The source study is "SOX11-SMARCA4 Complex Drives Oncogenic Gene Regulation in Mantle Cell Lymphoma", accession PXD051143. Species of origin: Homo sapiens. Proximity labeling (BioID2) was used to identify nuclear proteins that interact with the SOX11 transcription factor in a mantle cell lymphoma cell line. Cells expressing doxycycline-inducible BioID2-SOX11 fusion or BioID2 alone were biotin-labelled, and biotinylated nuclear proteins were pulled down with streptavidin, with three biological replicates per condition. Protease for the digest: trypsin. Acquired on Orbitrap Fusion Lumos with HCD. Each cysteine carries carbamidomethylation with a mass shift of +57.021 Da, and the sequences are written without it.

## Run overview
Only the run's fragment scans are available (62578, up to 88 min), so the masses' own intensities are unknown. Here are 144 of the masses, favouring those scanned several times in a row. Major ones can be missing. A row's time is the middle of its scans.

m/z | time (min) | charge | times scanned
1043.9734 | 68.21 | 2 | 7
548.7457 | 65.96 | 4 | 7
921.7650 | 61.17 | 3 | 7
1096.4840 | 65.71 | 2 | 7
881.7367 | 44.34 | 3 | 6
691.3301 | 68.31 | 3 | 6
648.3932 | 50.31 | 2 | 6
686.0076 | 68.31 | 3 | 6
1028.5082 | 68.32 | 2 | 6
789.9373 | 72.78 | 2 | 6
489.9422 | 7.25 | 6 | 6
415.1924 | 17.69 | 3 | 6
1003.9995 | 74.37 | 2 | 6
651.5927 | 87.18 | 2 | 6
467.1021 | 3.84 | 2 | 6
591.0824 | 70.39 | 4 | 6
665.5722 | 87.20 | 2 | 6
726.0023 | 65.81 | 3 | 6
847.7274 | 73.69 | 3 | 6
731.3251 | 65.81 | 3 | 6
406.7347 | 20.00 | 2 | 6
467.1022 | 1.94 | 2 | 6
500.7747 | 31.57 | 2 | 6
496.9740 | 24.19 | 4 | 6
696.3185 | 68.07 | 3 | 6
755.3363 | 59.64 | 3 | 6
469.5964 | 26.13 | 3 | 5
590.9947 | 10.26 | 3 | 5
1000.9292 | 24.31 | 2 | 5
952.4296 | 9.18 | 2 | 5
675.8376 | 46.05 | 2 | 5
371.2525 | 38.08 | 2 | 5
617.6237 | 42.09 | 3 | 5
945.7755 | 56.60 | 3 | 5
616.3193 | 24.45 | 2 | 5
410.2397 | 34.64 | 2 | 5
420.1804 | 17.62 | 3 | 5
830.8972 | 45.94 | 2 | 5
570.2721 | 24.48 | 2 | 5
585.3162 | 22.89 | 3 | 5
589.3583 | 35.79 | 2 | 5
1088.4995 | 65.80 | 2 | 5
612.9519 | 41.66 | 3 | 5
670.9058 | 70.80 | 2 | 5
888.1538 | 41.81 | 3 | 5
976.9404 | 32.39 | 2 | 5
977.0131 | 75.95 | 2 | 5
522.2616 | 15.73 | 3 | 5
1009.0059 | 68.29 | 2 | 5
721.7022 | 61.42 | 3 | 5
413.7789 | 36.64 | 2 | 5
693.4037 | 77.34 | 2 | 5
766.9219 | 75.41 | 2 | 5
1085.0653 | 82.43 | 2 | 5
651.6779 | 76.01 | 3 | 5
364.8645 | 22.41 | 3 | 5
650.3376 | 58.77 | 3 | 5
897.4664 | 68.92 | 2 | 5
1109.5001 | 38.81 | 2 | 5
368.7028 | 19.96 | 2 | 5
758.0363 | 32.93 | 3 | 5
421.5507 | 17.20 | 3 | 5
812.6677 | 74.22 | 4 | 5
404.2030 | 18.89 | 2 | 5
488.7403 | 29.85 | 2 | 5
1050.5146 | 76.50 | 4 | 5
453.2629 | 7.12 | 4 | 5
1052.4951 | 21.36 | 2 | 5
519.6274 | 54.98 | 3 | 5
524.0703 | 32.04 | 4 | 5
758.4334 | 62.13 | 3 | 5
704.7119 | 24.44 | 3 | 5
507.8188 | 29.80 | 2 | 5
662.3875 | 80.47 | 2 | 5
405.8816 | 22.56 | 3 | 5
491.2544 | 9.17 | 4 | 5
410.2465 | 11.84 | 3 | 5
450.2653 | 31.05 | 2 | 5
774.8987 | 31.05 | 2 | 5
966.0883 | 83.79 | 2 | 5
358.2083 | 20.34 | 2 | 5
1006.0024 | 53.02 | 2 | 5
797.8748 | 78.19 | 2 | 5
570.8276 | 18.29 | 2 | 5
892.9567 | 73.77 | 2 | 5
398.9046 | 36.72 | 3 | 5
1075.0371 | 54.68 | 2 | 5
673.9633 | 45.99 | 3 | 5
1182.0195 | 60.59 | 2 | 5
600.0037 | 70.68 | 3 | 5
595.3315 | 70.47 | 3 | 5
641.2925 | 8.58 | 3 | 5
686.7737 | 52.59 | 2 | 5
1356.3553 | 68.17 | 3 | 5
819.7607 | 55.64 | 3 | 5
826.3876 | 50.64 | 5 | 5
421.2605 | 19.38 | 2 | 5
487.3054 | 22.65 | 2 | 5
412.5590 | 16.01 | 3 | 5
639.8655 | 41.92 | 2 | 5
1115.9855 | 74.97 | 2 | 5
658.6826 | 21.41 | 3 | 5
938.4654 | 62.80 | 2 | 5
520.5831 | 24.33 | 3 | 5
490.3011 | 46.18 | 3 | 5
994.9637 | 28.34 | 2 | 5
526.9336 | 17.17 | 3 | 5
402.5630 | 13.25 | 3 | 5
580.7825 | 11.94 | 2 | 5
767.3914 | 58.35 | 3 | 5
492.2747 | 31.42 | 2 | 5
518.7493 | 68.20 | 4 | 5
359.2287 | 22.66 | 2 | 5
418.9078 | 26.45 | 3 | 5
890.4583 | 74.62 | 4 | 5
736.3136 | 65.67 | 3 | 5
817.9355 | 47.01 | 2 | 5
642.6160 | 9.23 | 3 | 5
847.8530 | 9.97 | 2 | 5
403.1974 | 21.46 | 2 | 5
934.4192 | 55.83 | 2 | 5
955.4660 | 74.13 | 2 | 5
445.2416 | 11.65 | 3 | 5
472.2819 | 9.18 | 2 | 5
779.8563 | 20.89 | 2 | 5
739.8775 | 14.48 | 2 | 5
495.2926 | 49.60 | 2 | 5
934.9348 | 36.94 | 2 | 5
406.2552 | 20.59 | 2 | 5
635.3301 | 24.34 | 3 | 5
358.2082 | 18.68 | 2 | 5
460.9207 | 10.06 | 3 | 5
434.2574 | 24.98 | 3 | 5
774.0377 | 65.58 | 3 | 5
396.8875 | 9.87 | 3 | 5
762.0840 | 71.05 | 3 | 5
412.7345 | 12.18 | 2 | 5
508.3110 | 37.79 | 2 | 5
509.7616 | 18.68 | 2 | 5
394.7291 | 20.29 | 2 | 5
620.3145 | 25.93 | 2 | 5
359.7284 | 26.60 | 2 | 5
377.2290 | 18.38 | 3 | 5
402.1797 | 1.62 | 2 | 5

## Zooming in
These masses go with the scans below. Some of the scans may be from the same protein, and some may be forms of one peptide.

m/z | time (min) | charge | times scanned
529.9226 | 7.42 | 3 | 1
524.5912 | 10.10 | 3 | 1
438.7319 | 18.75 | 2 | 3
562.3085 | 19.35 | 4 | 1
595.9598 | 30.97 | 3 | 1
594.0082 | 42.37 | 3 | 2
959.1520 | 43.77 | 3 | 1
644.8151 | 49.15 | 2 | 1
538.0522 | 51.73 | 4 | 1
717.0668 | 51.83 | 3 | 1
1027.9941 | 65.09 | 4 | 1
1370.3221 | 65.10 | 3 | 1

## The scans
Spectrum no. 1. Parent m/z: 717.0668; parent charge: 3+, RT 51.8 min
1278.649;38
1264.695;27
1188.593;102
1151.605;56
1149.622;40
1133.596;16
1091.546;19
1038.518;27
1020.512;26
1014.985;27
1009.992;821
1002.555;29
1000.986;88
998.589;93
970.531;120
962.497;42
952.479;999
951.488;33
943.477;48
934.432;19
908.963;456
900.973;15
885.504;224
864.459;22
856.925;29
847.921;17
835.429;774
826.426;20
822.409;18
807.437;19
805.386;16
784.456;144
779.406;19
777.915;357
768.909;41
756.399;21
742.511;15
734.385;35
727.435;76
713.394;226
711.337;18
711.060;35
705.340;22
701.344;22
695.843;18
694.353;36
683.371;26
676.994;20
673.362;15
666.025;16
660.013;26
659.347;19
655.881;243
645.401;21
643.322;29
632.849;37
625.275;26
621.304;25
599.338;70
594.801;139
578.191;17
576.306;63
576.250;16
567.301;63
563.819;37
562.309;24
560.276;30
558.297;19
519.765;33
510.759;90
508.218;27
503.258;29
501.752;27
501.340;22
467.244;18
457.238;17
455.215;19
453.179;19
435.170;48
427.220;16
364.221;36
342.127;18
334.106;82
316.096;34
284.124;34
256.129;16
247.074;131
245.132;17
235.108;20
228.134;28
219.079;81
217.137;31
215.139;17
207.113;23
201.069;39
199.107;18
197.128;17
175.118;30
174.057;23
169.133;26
What each peak is:
501.340 y5
727.435 y7
364.221 y7^2+
784.456 y8
885.504 y9
998.589 y10
694.353 b6
807.437 b7
864.459 b8
951.488 b9
1038.518 b10
519.765 b10^2+
1151.605 b11
576.306 b11^2+
1264.695 b12
632.849 b12^2+
683.371 b13^2+
467.244 b9-H2O^2+
1020.512 b10-H2O
510.759 b10-H2O^2+
1133.596 b11-H2O
567.301 b11-H2O^2+
900.973 b18-H2O^2+
711.060 precursor-H2O^3+
Likeliest peptide: KVEHEALGSSLLTGPEGLLAK (prob. 99%)

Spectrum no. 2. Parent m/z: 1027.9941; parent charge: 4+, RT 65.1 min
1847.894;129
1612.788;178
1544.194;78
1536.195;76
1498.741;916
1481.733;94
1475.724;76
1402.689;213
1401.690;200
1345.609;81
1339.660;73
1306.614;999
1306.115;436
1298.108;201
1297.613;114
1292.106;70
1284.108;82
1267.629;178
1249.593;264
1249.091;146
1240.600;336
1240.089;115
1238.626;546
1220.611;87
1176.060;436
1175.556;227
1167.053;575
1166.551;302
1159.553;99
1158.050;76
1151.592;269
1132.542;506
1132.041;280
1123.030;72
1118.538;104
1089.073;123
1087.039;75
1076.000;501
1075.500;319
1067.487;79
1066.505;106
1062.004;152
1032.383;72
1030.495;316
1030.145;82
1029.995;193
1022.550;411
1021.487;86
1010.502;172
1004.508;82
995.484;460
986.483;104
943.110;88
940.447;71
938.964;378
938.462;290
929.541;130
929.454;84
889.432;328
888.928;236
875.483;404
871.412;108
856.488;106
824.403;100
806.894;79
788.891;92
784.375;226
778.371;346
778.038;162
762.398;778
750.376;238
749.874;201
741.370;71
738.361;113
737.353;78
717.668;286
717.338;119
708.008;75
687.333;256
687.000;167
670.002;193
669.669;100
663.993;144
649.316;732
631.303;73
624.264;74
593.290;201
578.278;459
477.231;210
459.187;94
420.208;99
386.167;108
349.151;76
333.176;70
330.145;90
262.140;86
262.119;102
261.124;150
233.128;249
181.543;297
What each peak is:
262.140 y2
333.176 y3
420.208 y4
477.231 y5
578.278 y6
649.316 y7
762.398 y8
875.483 y9
1022.550 y10
1151.592 y11
1238.626 y12
1401.690 y13
1498.741 y14
749.874 y14^2+
1612.788 y15
806.894 y15^2+
1167.053 y21^2+
940.447 b9
1267.629 b12
1475.724 b14
738.361 b14^2+
788.891 b15^2+
824.403 b16^2+
888.928 b17^2+
938.462 b18^2+
995.484 b19^2+
663.993 b19^3+
1075.500 b20^2+
717.338 b20^3+
1132.041 b21^2+
1175.556 b22^2+
1249.091 b23^2+
1306.115 b24^2+
1544.194 b28^2+
631.303 y7-H2O
1220.611 y12-H2O
1158.050 y21-H2O^2+
386.167 b4-H2O
929.454 b18-H2O^2+
986.483 b19-H2O^2+
1123.030 b21-H2O^2+
1166.551 b22-H2O^2+
1240.089 b23-H2O^2+
233.128 internal PY-CO
261.124 internal PY
262.119 internal FN
349.151 internal SFN
624.264 internal PYSEF
737.353 internal PYSEFI
717.668 b20^3+ iso1
750.376 y14^2+ iso1
889.432 b17^2+ iso1
938.964 b18^2+ iso1
1076.000 b20^2+ iso1
1132.542 b21^2+ iso1
1176.060 b22^2+ iso1
1249.593 b23^2+ iso1
1306.614 b24^2+ iso1
1402.689 y13 iso1
Likeliest peptide: SNTTSKPSHLVDAHTAEVNCLSFNPYSEFILATGSADK (prob. 99%)

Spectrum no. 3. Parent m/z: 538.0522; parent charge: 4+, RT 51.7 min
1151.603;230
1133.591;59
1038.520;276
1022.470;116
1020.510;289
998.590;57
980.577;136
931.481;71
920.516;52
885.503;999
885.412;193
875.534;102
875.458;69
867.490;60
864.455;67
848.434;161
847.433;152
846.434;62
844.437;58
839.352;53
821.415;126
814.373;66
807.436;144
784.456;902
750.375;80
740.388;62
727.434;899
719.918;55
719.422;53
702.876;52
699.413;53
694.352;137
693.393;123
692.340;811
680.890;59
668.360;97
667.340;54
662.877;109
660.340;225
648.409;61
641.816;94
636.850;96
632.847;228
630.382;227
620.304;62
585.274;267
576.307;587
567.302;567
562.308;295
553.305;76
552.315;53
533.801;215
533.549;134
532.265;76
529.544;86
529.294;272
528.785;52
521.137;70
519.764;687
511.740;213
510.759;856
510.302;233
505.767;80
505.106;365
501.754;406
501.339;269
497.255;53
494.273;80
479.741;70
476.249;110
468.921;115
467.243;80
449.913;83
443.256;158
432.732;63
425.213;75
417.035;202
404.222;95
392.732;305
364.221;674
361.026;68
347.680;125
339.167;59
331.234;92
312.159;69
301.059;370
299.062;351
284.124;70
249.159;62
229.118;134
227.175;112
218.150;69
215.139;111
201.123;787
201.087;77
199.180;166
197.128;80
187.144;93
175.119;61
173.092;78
The same neutral mass as scan 1, at another charge and at about the same time. The peaks in common include that scan's b11^2+, b12^2+, y5, y7, y7^2+, y8, y9 and y10.
What each peak is:
218.150 y2
331.234 y3
501.339 y5
630.382 y6
727.434 y7
364.221 y7^2+
784.456 y8
392.732 y8^2+
885.503 y9
443.256 y9^2+
998.590 y10
494.273 b4
312.159 b5^2+
694.352 b6
347.680 b6^2+
807.436 b7
404.222 b7^2+
864.455 b8
432.732 b8^2+
476.249 b9^2+
1038.520 b10
519.764 b10^2+
1151.603 b11
576.307 b11^2+
632.847 b12^2+
668.360 b20^3+
201.123 y2-NH3
867.490 y9-H2O
980.577 y10-H2O
662.877 y14-H2O^2+
719.422 y15-H2O^2+
719.918 y15-NH3^2+
339.167 b6-NH3^2+
847.433 b8-NH3
467.243 b9-H2O^2+
1020.510 b10-H2O
510.759 b10-H2O^2+
1133.591 b11-H2O
567.302 b11-H2O^2+
702.876 b14-H2O^2+
844.437 b17-H2O^2+
533.549 precursor-H2O^4+
533.801 precursor-NH3^4+
173.092 internal EA-CO
187.144 internal LT-CO
197.128 internal LT-H2O
199.180 internal LL-CO
201.087 internal EA
215.139 internal LT
227.175 internal LL
229.118 internal VE
284.124 internal GPE
848.434 b8-NH3 iso1
Likeliest peptide: KVEHEALGSSLLTGPEGLLAK (prob. 99%)

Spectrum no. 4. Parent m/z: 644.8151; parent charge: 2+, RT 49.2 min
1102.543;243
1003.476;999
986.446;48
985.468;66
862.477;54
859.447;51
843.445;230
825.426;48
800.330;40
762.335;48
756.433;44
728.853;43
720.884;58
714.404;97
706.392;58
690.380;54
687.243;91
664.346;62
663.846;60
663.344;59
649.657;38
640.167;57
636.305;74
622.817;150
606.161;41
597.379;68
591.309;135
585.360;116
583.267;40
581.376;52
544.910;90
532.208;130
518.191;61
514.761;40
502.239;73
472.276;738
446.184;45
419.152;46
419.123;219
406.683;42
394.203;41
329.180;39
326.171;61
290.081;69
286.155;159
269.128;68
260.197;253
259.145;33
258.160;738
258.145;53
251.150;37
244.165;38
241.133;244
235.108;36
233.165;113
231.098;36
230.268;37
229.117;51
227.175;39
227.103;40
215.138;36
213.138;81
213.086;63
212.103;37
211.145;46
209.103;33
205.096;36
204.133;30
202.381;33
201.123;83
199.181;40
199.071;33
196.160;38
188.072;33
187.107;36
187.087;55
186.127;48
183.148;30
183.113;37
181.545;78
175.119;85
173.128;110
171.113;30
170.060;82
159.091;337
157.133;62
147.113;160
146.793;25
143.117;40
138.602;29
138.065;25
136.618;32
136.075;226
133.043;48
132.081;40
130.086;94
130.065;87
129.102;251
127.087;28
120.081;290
What each peak is:
147.113 y1
260.197 y2
472.276 y4
585.360 y5
714.404 y6
843.445 y7
1003.476 y8
502.239 y8^2+
1102.543 y9
286.155 b2
446.184 b3
129.102 y1-H2O
130.086 y1-NH3
985.468 y8-H2O
986.446 y8-NH3
258.160 a2
636.305 precursor-NH3^2+
183.148 internal IP-CO
201.123 internal DL-CO
211.145 internal IP
213.086 internal PD
229.117 internal DL
290.081 internal CE
326.171 internal IPD
419.123 internal CEE
518.191 internal VCEE
532.208 internal CEEI
133.043 Imm-C(cam)
159.091 Imm-W
Likeliest peptide: WVCEEIPDLK (prob. 99%)

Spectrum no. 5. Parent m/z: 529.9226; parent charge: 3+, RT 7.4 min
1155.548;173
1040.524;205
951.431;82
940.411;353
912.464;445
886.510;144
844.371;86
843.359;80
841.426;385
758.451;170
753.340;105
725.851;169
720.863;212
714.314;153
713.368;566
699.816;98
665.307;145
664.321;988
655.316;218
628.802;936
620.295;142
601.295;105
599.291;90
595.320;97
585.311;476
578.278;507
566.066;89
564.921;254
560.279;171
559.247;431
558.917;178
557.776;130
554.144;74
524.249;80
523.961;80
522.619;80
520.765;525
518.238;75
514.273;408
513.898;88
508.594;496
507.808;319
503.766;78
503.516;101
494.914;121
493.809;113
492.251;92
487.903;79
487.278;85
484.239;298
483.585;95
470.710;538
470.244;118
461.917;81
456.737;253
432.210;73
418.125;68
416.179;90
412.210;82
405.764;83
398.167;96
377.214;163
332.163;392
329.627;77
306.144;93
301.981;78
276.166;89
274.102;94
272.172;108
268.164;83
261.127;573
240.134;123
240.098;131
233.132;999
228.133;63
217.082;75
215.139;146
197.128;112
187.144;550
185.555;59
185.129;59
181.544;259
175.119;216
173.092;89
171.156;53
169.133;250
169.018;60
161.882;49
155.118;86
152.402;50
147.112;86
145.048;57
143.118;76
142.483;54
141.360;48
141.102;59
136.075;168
What each peak is:
175.119 y1
276.166 y2
377.214 y3
514.273 y4
585.311 y5
713.368 y6
841.426 y7
912.464 y8
456.737 y8^2+
492.251 y9^2+
1040.524 y10
520.765 y10^2+
1155.548 y11
578.278 y11^2+
628.802 y12^2+
664.321 y13^2+
720.863 y14^2+
261.127 b2
332.163 b3
412.210 y7-H2O^2+
620.295 y12-NH3^2+
655.316 y13-H2O^2+
197.128 b2-CH4SO
268.164 b3-CH4SO
484.239 b5-CH4SO
233.132 a2
508.594 precursor-CH4SO^3+
524.249 precursor-NH3^3+
173.092 internal AT
185.129 internal LA
217.082 internal TD
274.102 internal TDG
Likeliest peptide: M[Oxidation]LATDGAAQQAHTTR (prob. 99%)

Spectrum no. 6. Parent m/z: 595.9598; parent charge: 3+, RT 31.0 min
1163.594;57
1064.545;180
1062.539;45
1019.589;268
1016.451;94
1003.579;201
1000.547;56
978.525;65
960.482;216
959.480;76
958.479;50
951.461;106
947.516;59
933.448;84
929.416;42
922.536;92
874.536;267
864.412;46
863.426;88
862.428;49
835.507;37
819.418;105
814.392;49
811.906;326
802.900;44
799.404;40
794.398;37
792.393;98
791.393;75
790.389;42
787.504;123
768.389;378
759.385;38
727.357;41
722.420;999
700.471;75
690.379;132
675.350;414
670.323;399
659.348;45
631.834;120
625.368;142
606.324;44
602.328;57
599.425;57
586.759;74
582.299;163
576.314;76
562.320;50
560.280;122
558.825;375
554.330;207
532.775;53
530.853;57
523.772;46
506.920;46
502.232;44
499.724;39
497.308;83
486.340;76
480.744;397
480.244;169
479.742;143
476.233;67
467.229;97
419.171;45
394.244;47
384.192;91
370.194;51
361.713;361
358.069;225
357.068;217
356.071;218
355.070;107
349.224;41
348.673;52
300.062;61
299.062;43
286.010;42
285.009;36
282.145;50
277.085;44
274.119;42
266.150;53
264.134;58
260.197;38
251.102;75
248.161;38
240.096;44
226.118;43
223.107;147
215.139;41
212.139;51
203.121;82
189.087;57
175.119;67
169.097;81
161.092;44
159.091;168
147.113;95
What each peak is:
147.113 y1
260.197 y2
562.320 y6
690.379 y8
819.418 y9
947.516 y10
1062.539 y11
1163.594 y12
582.299 y12^2+
631.834 y13^2+
675.350 y14^2+
768.389 y15^2+
811.906 y16^2+
251.102 b2
759.385 y15-H2O^2+
802.900 y16-H2O^2+
419.171 b3-H2O
223.107 a2
159.091 Imm-W
Likeliest peptide: YSWSVTDKEGAGSSALK (prob. 99%)
Likely also present: M[Oxidation]EKPPAPPSLPAGPPGVK, charge 3, m/z 595.99; its peaks: b2 277.085, y5 497.308, b4 502.232, y6 554.330, y7 625.368, b6 670.323, y8 722.420, y9 835.507, y10 922.536, b9 951.461, y11 1019.589, b10 1064.545

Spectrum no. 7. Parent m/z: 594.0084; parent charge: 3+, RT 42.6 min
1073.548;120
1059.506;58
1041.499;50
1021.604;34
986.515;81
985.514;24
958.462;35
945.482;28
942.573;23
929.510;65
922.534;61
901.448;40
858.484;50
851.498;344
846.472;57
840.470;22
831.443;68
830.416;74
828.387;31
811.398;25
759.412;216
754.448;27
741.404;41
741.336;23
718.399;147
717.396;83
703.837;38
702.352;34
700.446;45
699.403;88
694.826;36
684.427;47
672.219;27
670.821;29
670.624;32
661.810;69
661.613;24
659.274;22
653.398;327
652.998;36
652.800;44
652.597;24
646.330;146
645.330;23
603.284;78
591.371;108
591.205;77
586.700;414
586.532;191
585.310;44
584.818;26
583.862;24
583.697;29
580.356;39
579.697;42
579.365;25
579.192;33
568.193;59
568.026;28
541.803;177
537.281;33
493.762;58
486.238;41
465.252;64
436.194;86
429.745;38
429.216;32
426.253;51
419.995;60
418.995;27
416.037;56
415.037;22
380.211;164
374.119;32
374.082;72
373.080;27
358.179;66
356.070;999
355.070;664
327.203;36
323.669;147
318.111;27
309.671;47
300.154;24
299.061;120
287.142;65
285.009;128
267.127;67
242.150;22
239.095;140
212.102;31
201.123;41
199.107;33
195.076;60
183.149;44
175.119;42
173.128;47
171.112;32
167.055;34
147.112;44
What each peak is:
147.112 y1
653.398 y6
327.203 y6^2+
754.448 y7
851.498 y8
426.253 y8^2+
922.534 y9
1021.604 y10
436.194 b4
267.127 b5^2+
646.330 b6
323.669 b6^2+
759.412 b7
380.211 b7^2+
858.484 b8
429.745 b8^2+
741.404 b7-H2O
840.470 b8-H2O
Likeliest peptide: HSPNPLLVAPTPPALQK (prob. 99%)

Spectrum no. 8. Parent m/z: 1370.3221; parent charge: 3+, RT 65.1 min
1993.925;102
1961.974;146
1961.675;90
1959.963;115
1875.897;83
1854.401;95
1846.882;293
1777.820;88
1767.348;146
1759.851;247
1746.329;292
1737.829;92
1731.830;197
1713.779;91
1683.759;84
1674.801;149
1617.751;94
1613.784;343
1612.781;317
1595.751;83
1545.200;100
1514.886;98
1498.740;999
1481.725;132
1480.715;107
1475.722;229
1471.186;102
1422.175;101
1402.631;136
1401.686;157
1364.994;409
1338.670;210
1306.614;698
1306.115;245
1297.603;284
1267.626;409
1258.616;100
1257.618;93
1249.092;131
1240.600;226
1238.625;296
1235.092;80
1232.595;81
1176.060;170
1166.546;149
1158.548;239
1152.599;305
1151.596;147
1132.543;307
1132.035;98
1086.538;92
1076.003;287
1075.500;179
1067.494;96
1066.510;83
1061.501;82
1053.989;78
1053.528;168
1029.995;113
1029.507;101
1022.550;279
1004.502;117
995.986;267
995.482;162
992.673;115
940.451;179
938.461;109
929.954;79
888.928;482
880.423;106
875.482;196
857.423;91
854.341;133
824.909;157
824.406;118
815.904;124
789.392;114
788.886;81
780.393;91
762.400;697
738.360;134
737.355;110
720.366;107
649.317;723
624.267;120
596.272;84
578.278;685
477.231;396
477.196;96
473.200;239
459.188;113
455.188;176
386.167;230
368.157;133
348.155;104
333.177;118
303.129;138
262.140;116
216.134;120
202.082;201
Same neutral mass as scan 2, at another charge and at about the same time. Recurring here: scan 2's y8, y9, y10, y11, y12, y13, y14 and y15.
What each peak is:
262.140 y2
333.177 y3
477.231 y5
578.278 y6
649.317 y7
762.400 y8
875.482 y9
1022.550 y10
1151.596 y11
1238.625 y12
1401.686 y13
1498.740 y14
1612.781 y15
1759.851 y16
880.423 y16^2+
1846.882 y17
1959.963 y18
202.082 b2
303.129 b3
940.451 b9
1053.528 b10
1152.599 b11
1267.626 b12
1338.670 b13
1475.722 b14
738.360 b14^2+
788.886 b15^2+
824.406 b16^2+
888.928 b17^2+
938.461 b18^2+
995.482 b19^2+
1075.500 b20^2+
1132.035 b21^2+
1249.092 b23^2+
1306.115 b24^2+
1617.751 b29^2+
1481.725 y14-NH3
1595.751 y15-NH3
1158.548 y21-NH3^2+
386.167 b4-H2O
473.200 b5-H2O
929.954 b18-NH3^2+
1166.546 b22-H2O^2+
1297.603 b24-NH3^2+
216.134 internal SK
348.155 internal PYS
477.196 internal PYSE
624.267 internal PYSEF
789.392 b15^2+ iso1
824.909 b16^2+ iso1
995.986 b19^2+ iso1
1076.003 b20^2+ iso1
1306.614 b24^2+ iso1
1613.784 y15 iso1
Likeliest peptide: SNTTSKPSHLVDAHTAEVNCLSFNPYSEFILATGSADK (prob. 99%)

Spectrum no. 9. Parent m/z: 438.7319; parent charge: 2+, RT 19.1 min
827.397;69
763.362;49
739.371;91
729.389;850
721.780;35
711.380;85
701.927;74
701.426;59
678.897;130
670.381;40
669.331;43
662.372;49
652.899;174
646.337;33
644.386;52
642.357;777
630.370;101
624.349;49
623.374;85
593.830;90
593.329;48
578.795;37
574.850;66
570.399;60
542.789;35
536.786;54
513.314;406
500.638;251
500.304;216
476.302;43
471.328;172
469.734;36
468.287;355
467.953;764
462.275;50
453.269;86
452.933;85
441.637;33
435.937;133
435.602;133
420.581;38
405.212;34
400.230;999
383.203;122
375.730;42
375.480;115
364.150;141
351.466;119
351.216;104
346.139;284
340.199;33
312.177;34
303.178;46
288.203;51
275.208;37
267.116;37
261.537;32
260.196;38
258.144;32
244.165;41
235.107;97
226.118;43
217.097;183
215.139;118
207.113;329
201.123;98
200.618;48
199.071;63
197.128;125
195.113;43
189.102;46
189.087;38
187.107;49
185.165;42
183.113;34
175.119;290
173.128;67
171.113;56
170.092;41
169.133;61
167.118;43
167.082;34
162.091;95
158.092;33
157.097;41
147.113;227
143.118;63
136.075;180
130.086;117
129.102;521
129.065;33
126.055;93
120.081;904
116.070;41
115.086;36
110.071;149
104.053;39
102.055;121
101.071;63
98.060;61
What each peak is:
175.119 y1
303.178 y2
400.230 y3
513.314 y4
642.357 y5
729.389 y6
235.107 b2
364.150 b3
158.092 y1-NH3
383.203 y3-NH3
624.349 y5-H2O
711.380 y6-H2O
217.097 b2-H2O
346.139 b3-H2O
207.113 a2
226.118 internal PQ
101.071 Imm-Q
102.055 Imm-E
120.081 Imm-F
Likeliest peptide: FSEIPQR (prob. 99%)

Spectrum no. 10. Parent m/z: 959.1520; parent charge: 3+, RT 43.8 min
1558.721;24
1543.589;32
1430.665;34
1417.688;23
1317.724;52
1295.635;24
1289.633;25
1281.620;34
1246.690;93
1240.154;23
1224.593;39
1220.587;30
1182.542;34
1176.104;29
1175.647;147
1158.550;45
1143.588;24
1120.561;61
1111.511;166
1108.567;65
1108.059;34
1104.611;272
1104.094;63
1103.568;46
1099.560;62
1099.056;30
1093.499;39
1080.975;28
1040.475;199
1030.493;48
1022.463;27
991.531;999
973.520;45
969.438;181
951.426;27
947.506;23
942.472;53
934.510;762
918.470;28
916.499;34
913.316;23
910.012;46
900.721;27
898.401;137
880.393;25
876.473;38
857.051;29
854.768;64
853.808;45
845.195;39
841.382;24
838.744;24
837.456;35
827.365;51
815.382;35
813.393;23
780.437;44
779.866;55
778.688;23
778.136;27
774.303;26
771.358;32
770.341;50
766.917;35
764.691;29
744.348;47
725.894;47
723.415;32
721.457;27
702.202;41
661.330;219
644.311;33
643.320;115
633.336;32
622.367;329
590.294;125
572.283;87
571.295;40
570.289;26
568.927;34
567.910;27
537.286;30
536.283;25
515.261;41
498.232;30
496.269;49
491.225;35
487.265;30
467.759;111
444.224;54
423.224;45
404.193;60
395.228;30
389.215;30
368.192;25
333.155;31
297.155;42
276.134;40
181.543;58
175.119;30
What each peak is:
175.119 y1
622.367 y6
723.415 y7
780.437 y8
837.456 y9
934.510 y10
467.759 y10^2+
991.531 y11
496.269 y11^2+
1104.611 y12
1175.647 y13
1246.690 y14
1317.724 y15
1108.059 y28^2+
1143.588 y29^2+
276.134 b3
404.193 b4
491.225 b5
590.294 b6
661.330 b7
1030.493 b12
1158.550 b14
1430.665 b18
1558.721 b20
916.499 y10-H2O
973.520 y11-H2O
487.265 y11-H2O^2+
1099.056 y28-H2O^2+
1099.560 y28-NH3^2+
572.283 b6-H2O
643.320 b7-H2O
633.336 a7
333.155 internal GFQ
1108.567 y28^2+ iso1
Likeliest peptide: AGFQSVAPSGGAGASGGAGAAAALGPGGTPGPPVR (prob. 99%)

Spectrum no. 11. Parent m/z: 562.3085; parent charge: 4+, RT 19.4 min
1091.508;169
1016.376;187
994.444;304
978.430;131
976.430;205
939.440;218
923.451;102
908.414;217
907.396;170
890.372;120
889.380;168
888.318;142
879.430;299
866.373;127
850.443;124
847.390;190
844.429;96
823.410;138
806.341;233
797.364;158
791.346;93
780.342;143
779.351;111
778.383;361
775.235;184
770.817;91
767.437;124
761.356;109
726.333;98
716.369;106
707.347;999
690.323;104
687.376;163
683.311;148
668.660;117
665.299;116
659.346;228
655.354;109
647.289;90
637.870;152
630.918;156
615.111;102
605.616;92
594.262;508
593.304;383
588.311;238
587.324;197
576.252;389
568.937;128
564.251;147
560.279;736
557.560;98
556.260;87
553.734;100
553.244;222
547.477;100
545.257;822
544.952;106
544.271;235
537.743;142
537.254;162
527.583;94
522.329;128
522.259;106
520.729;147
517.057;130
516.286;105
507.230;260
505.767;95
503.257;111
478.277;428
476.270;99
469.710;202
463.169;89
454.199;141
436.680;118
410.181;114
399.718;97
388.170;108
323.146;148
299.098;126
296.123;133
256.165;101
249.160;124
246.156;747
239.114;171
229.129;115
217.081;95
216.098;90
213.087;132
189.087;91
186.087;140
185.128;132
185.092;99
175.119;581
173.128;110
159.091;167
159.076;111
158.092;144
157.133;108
What each peak is:
175.119 y1
516.286 y4
587.324 y5
716.369 y6
844.429 y7
637.870 b11^2+
158.092 y1-NH3
Likeliest peptide: KRPAPQQIQQVQQQ[Deamidated]AVQNR (prob. 25%); else KRPAPQQIQQVQQQAVQN[Deamidated]R (prob. 10%)

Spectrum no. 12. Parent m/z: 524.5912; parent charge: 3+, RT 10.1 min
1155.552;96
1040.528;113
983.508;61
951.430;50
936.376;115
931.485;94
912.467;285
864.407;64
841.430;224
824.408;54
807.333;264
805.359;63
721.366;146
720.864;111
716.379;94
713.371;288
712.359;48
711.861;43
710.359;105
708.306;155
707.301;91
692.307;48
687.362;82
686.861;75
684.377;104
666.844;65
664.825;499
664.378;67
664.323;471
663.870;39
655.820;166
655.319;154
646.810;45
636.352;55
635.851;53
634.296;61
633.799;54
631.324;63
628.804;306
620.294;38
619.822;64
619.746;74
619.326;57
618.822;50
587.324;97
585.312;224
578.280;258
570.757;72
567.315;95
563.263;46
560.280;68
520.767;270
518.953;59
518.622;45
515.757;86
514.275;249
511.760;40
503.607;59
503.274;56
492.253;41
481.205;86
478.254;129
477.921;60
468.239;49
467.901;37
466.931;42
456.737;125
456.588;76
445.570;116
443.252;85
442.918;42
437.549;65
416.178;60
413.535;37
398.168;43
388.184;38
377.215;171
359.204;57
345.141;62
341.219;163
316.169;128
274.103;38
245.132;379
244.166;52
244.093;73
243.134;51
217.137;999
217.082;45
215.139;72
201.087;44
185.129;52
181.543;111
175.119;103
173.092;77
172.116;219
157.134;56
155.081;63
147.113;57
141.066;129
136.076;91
Against scan 5, the neutral mass is about 15.99 Da lighter. The peaks in common include scan 5's y9^2+, y10, y10^2+, y11, y11^2+, y12^2+, y13^2+ and y14^2+. Moved by the same mass: scan 5's b2 to 245.132, b3 to 316.169.
What each peak is:
175.119 y1
377.215 y3
514.275 y4
585.312 y5
713.371 y6
841.430 y7
912.467 y8
456.737 y8^2+
983.508 y9
492.253 y9^2+
1040.528 y10
520.767 y10^2+
1155.552 y11
578.280 y11^2+
628.804 y12^2+
664.323 y13^2+
720.864 y14^2+
245.132 b2
316.169 b3
359.204 y3-H2O
824.408 y7-NH3
511.760 y10-H2O^2+
620.294 y12-NH3^2+
655.319 y13-H2O^2+
711.861 y14-H2O^2+
712.359 y14-NH3^2+
217.137 a2
155.081 internal AT-H2O
157.134 internal LA-CO
173.092 internal AT
185.129 internal LA
217.082 internal TD
244.093 internal DGA
274.103 internal TDG
345.141 internal ATDG
655.820 y13-H2O^2+ iso1
664.825 y13^2+ iso1
721.366 y14^2+ iso1
Likeliest peptide: MLATDGAAQQAHTTR (prob. 99%)
Likely also present: IEDEECVR, charge 2, m/z 525.23; its peaks: b2 243.134, y4 563.263, y5 692.307, y6 807.333, y7 936.376

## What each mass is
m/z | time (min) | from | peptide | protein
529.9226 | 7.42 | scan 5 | M[Oxidation]LATDGAAQQAHTTR | KANSL2
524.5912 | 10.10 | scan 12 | MLATDGAAQQAHTTR | KANSL2
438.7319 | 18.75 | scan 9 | FSEIPQR | SMARCD1 (or a close relative)
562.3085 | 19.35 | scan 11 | KRPAPQQIQQVQQQ[Deamidated]AVQNR (only a guess) | SMARCD1, if the peptide is right
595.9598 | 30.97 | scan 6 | YSWSVTDKEGAGSSALK | STRBP
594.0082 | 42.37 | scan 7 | HSPNPLLVAPTPPALQK | DOT1L
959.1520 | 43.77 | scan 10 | AGFQSVAPSGGAGASGGAGAAAALGPGGTPGPPVR | SMARCD1
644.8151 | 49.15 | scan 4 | WVCEEIPDLK | DOT1L
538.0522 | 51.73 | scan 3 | KVEHEALGSSLLTGPEGLLAK | KANSL2
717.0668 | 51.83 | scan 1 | KVEHEALGSSLLTGPEGLLAK | KANSL2
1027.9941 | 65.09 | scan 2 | SNTTSKPSHLVDAHTAEVNCLSFNPYSEFILATGSADK | RBBP7
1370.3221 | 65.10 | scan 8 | SNTTSKPSHLVDAHTAEVNCLSFNPYSEFILATGSADK | RBBP7

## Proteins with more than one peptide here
- Scans 1, 3, 5 and 12: 2 peptides of KAT8 regulatory NSL complex subunit 2 (KANSL2, Q9H9L4). These scans cover residues 230-250 and 283-297 of its 492 residues.
- Scans 4 and 7: 2 peptides of Histone-lysine N-methyltransferase, H3 lysine-79 specific (DOT1L, Q8TEK3). These scans cover residues 43-52 and 470-486 of its 1537 residues.
- Scans 9 and 10: 2 peptides of SWI/SNF-related matrix-associated actin-dependent regulator of chromatin subfamily D member 1 (SMARCD1, Q96GM5). These scans cover residues 5-39 and 354-360 of its 515 residues. 1 of the peptides could also come from a close relative. Scan 11 may belong here too.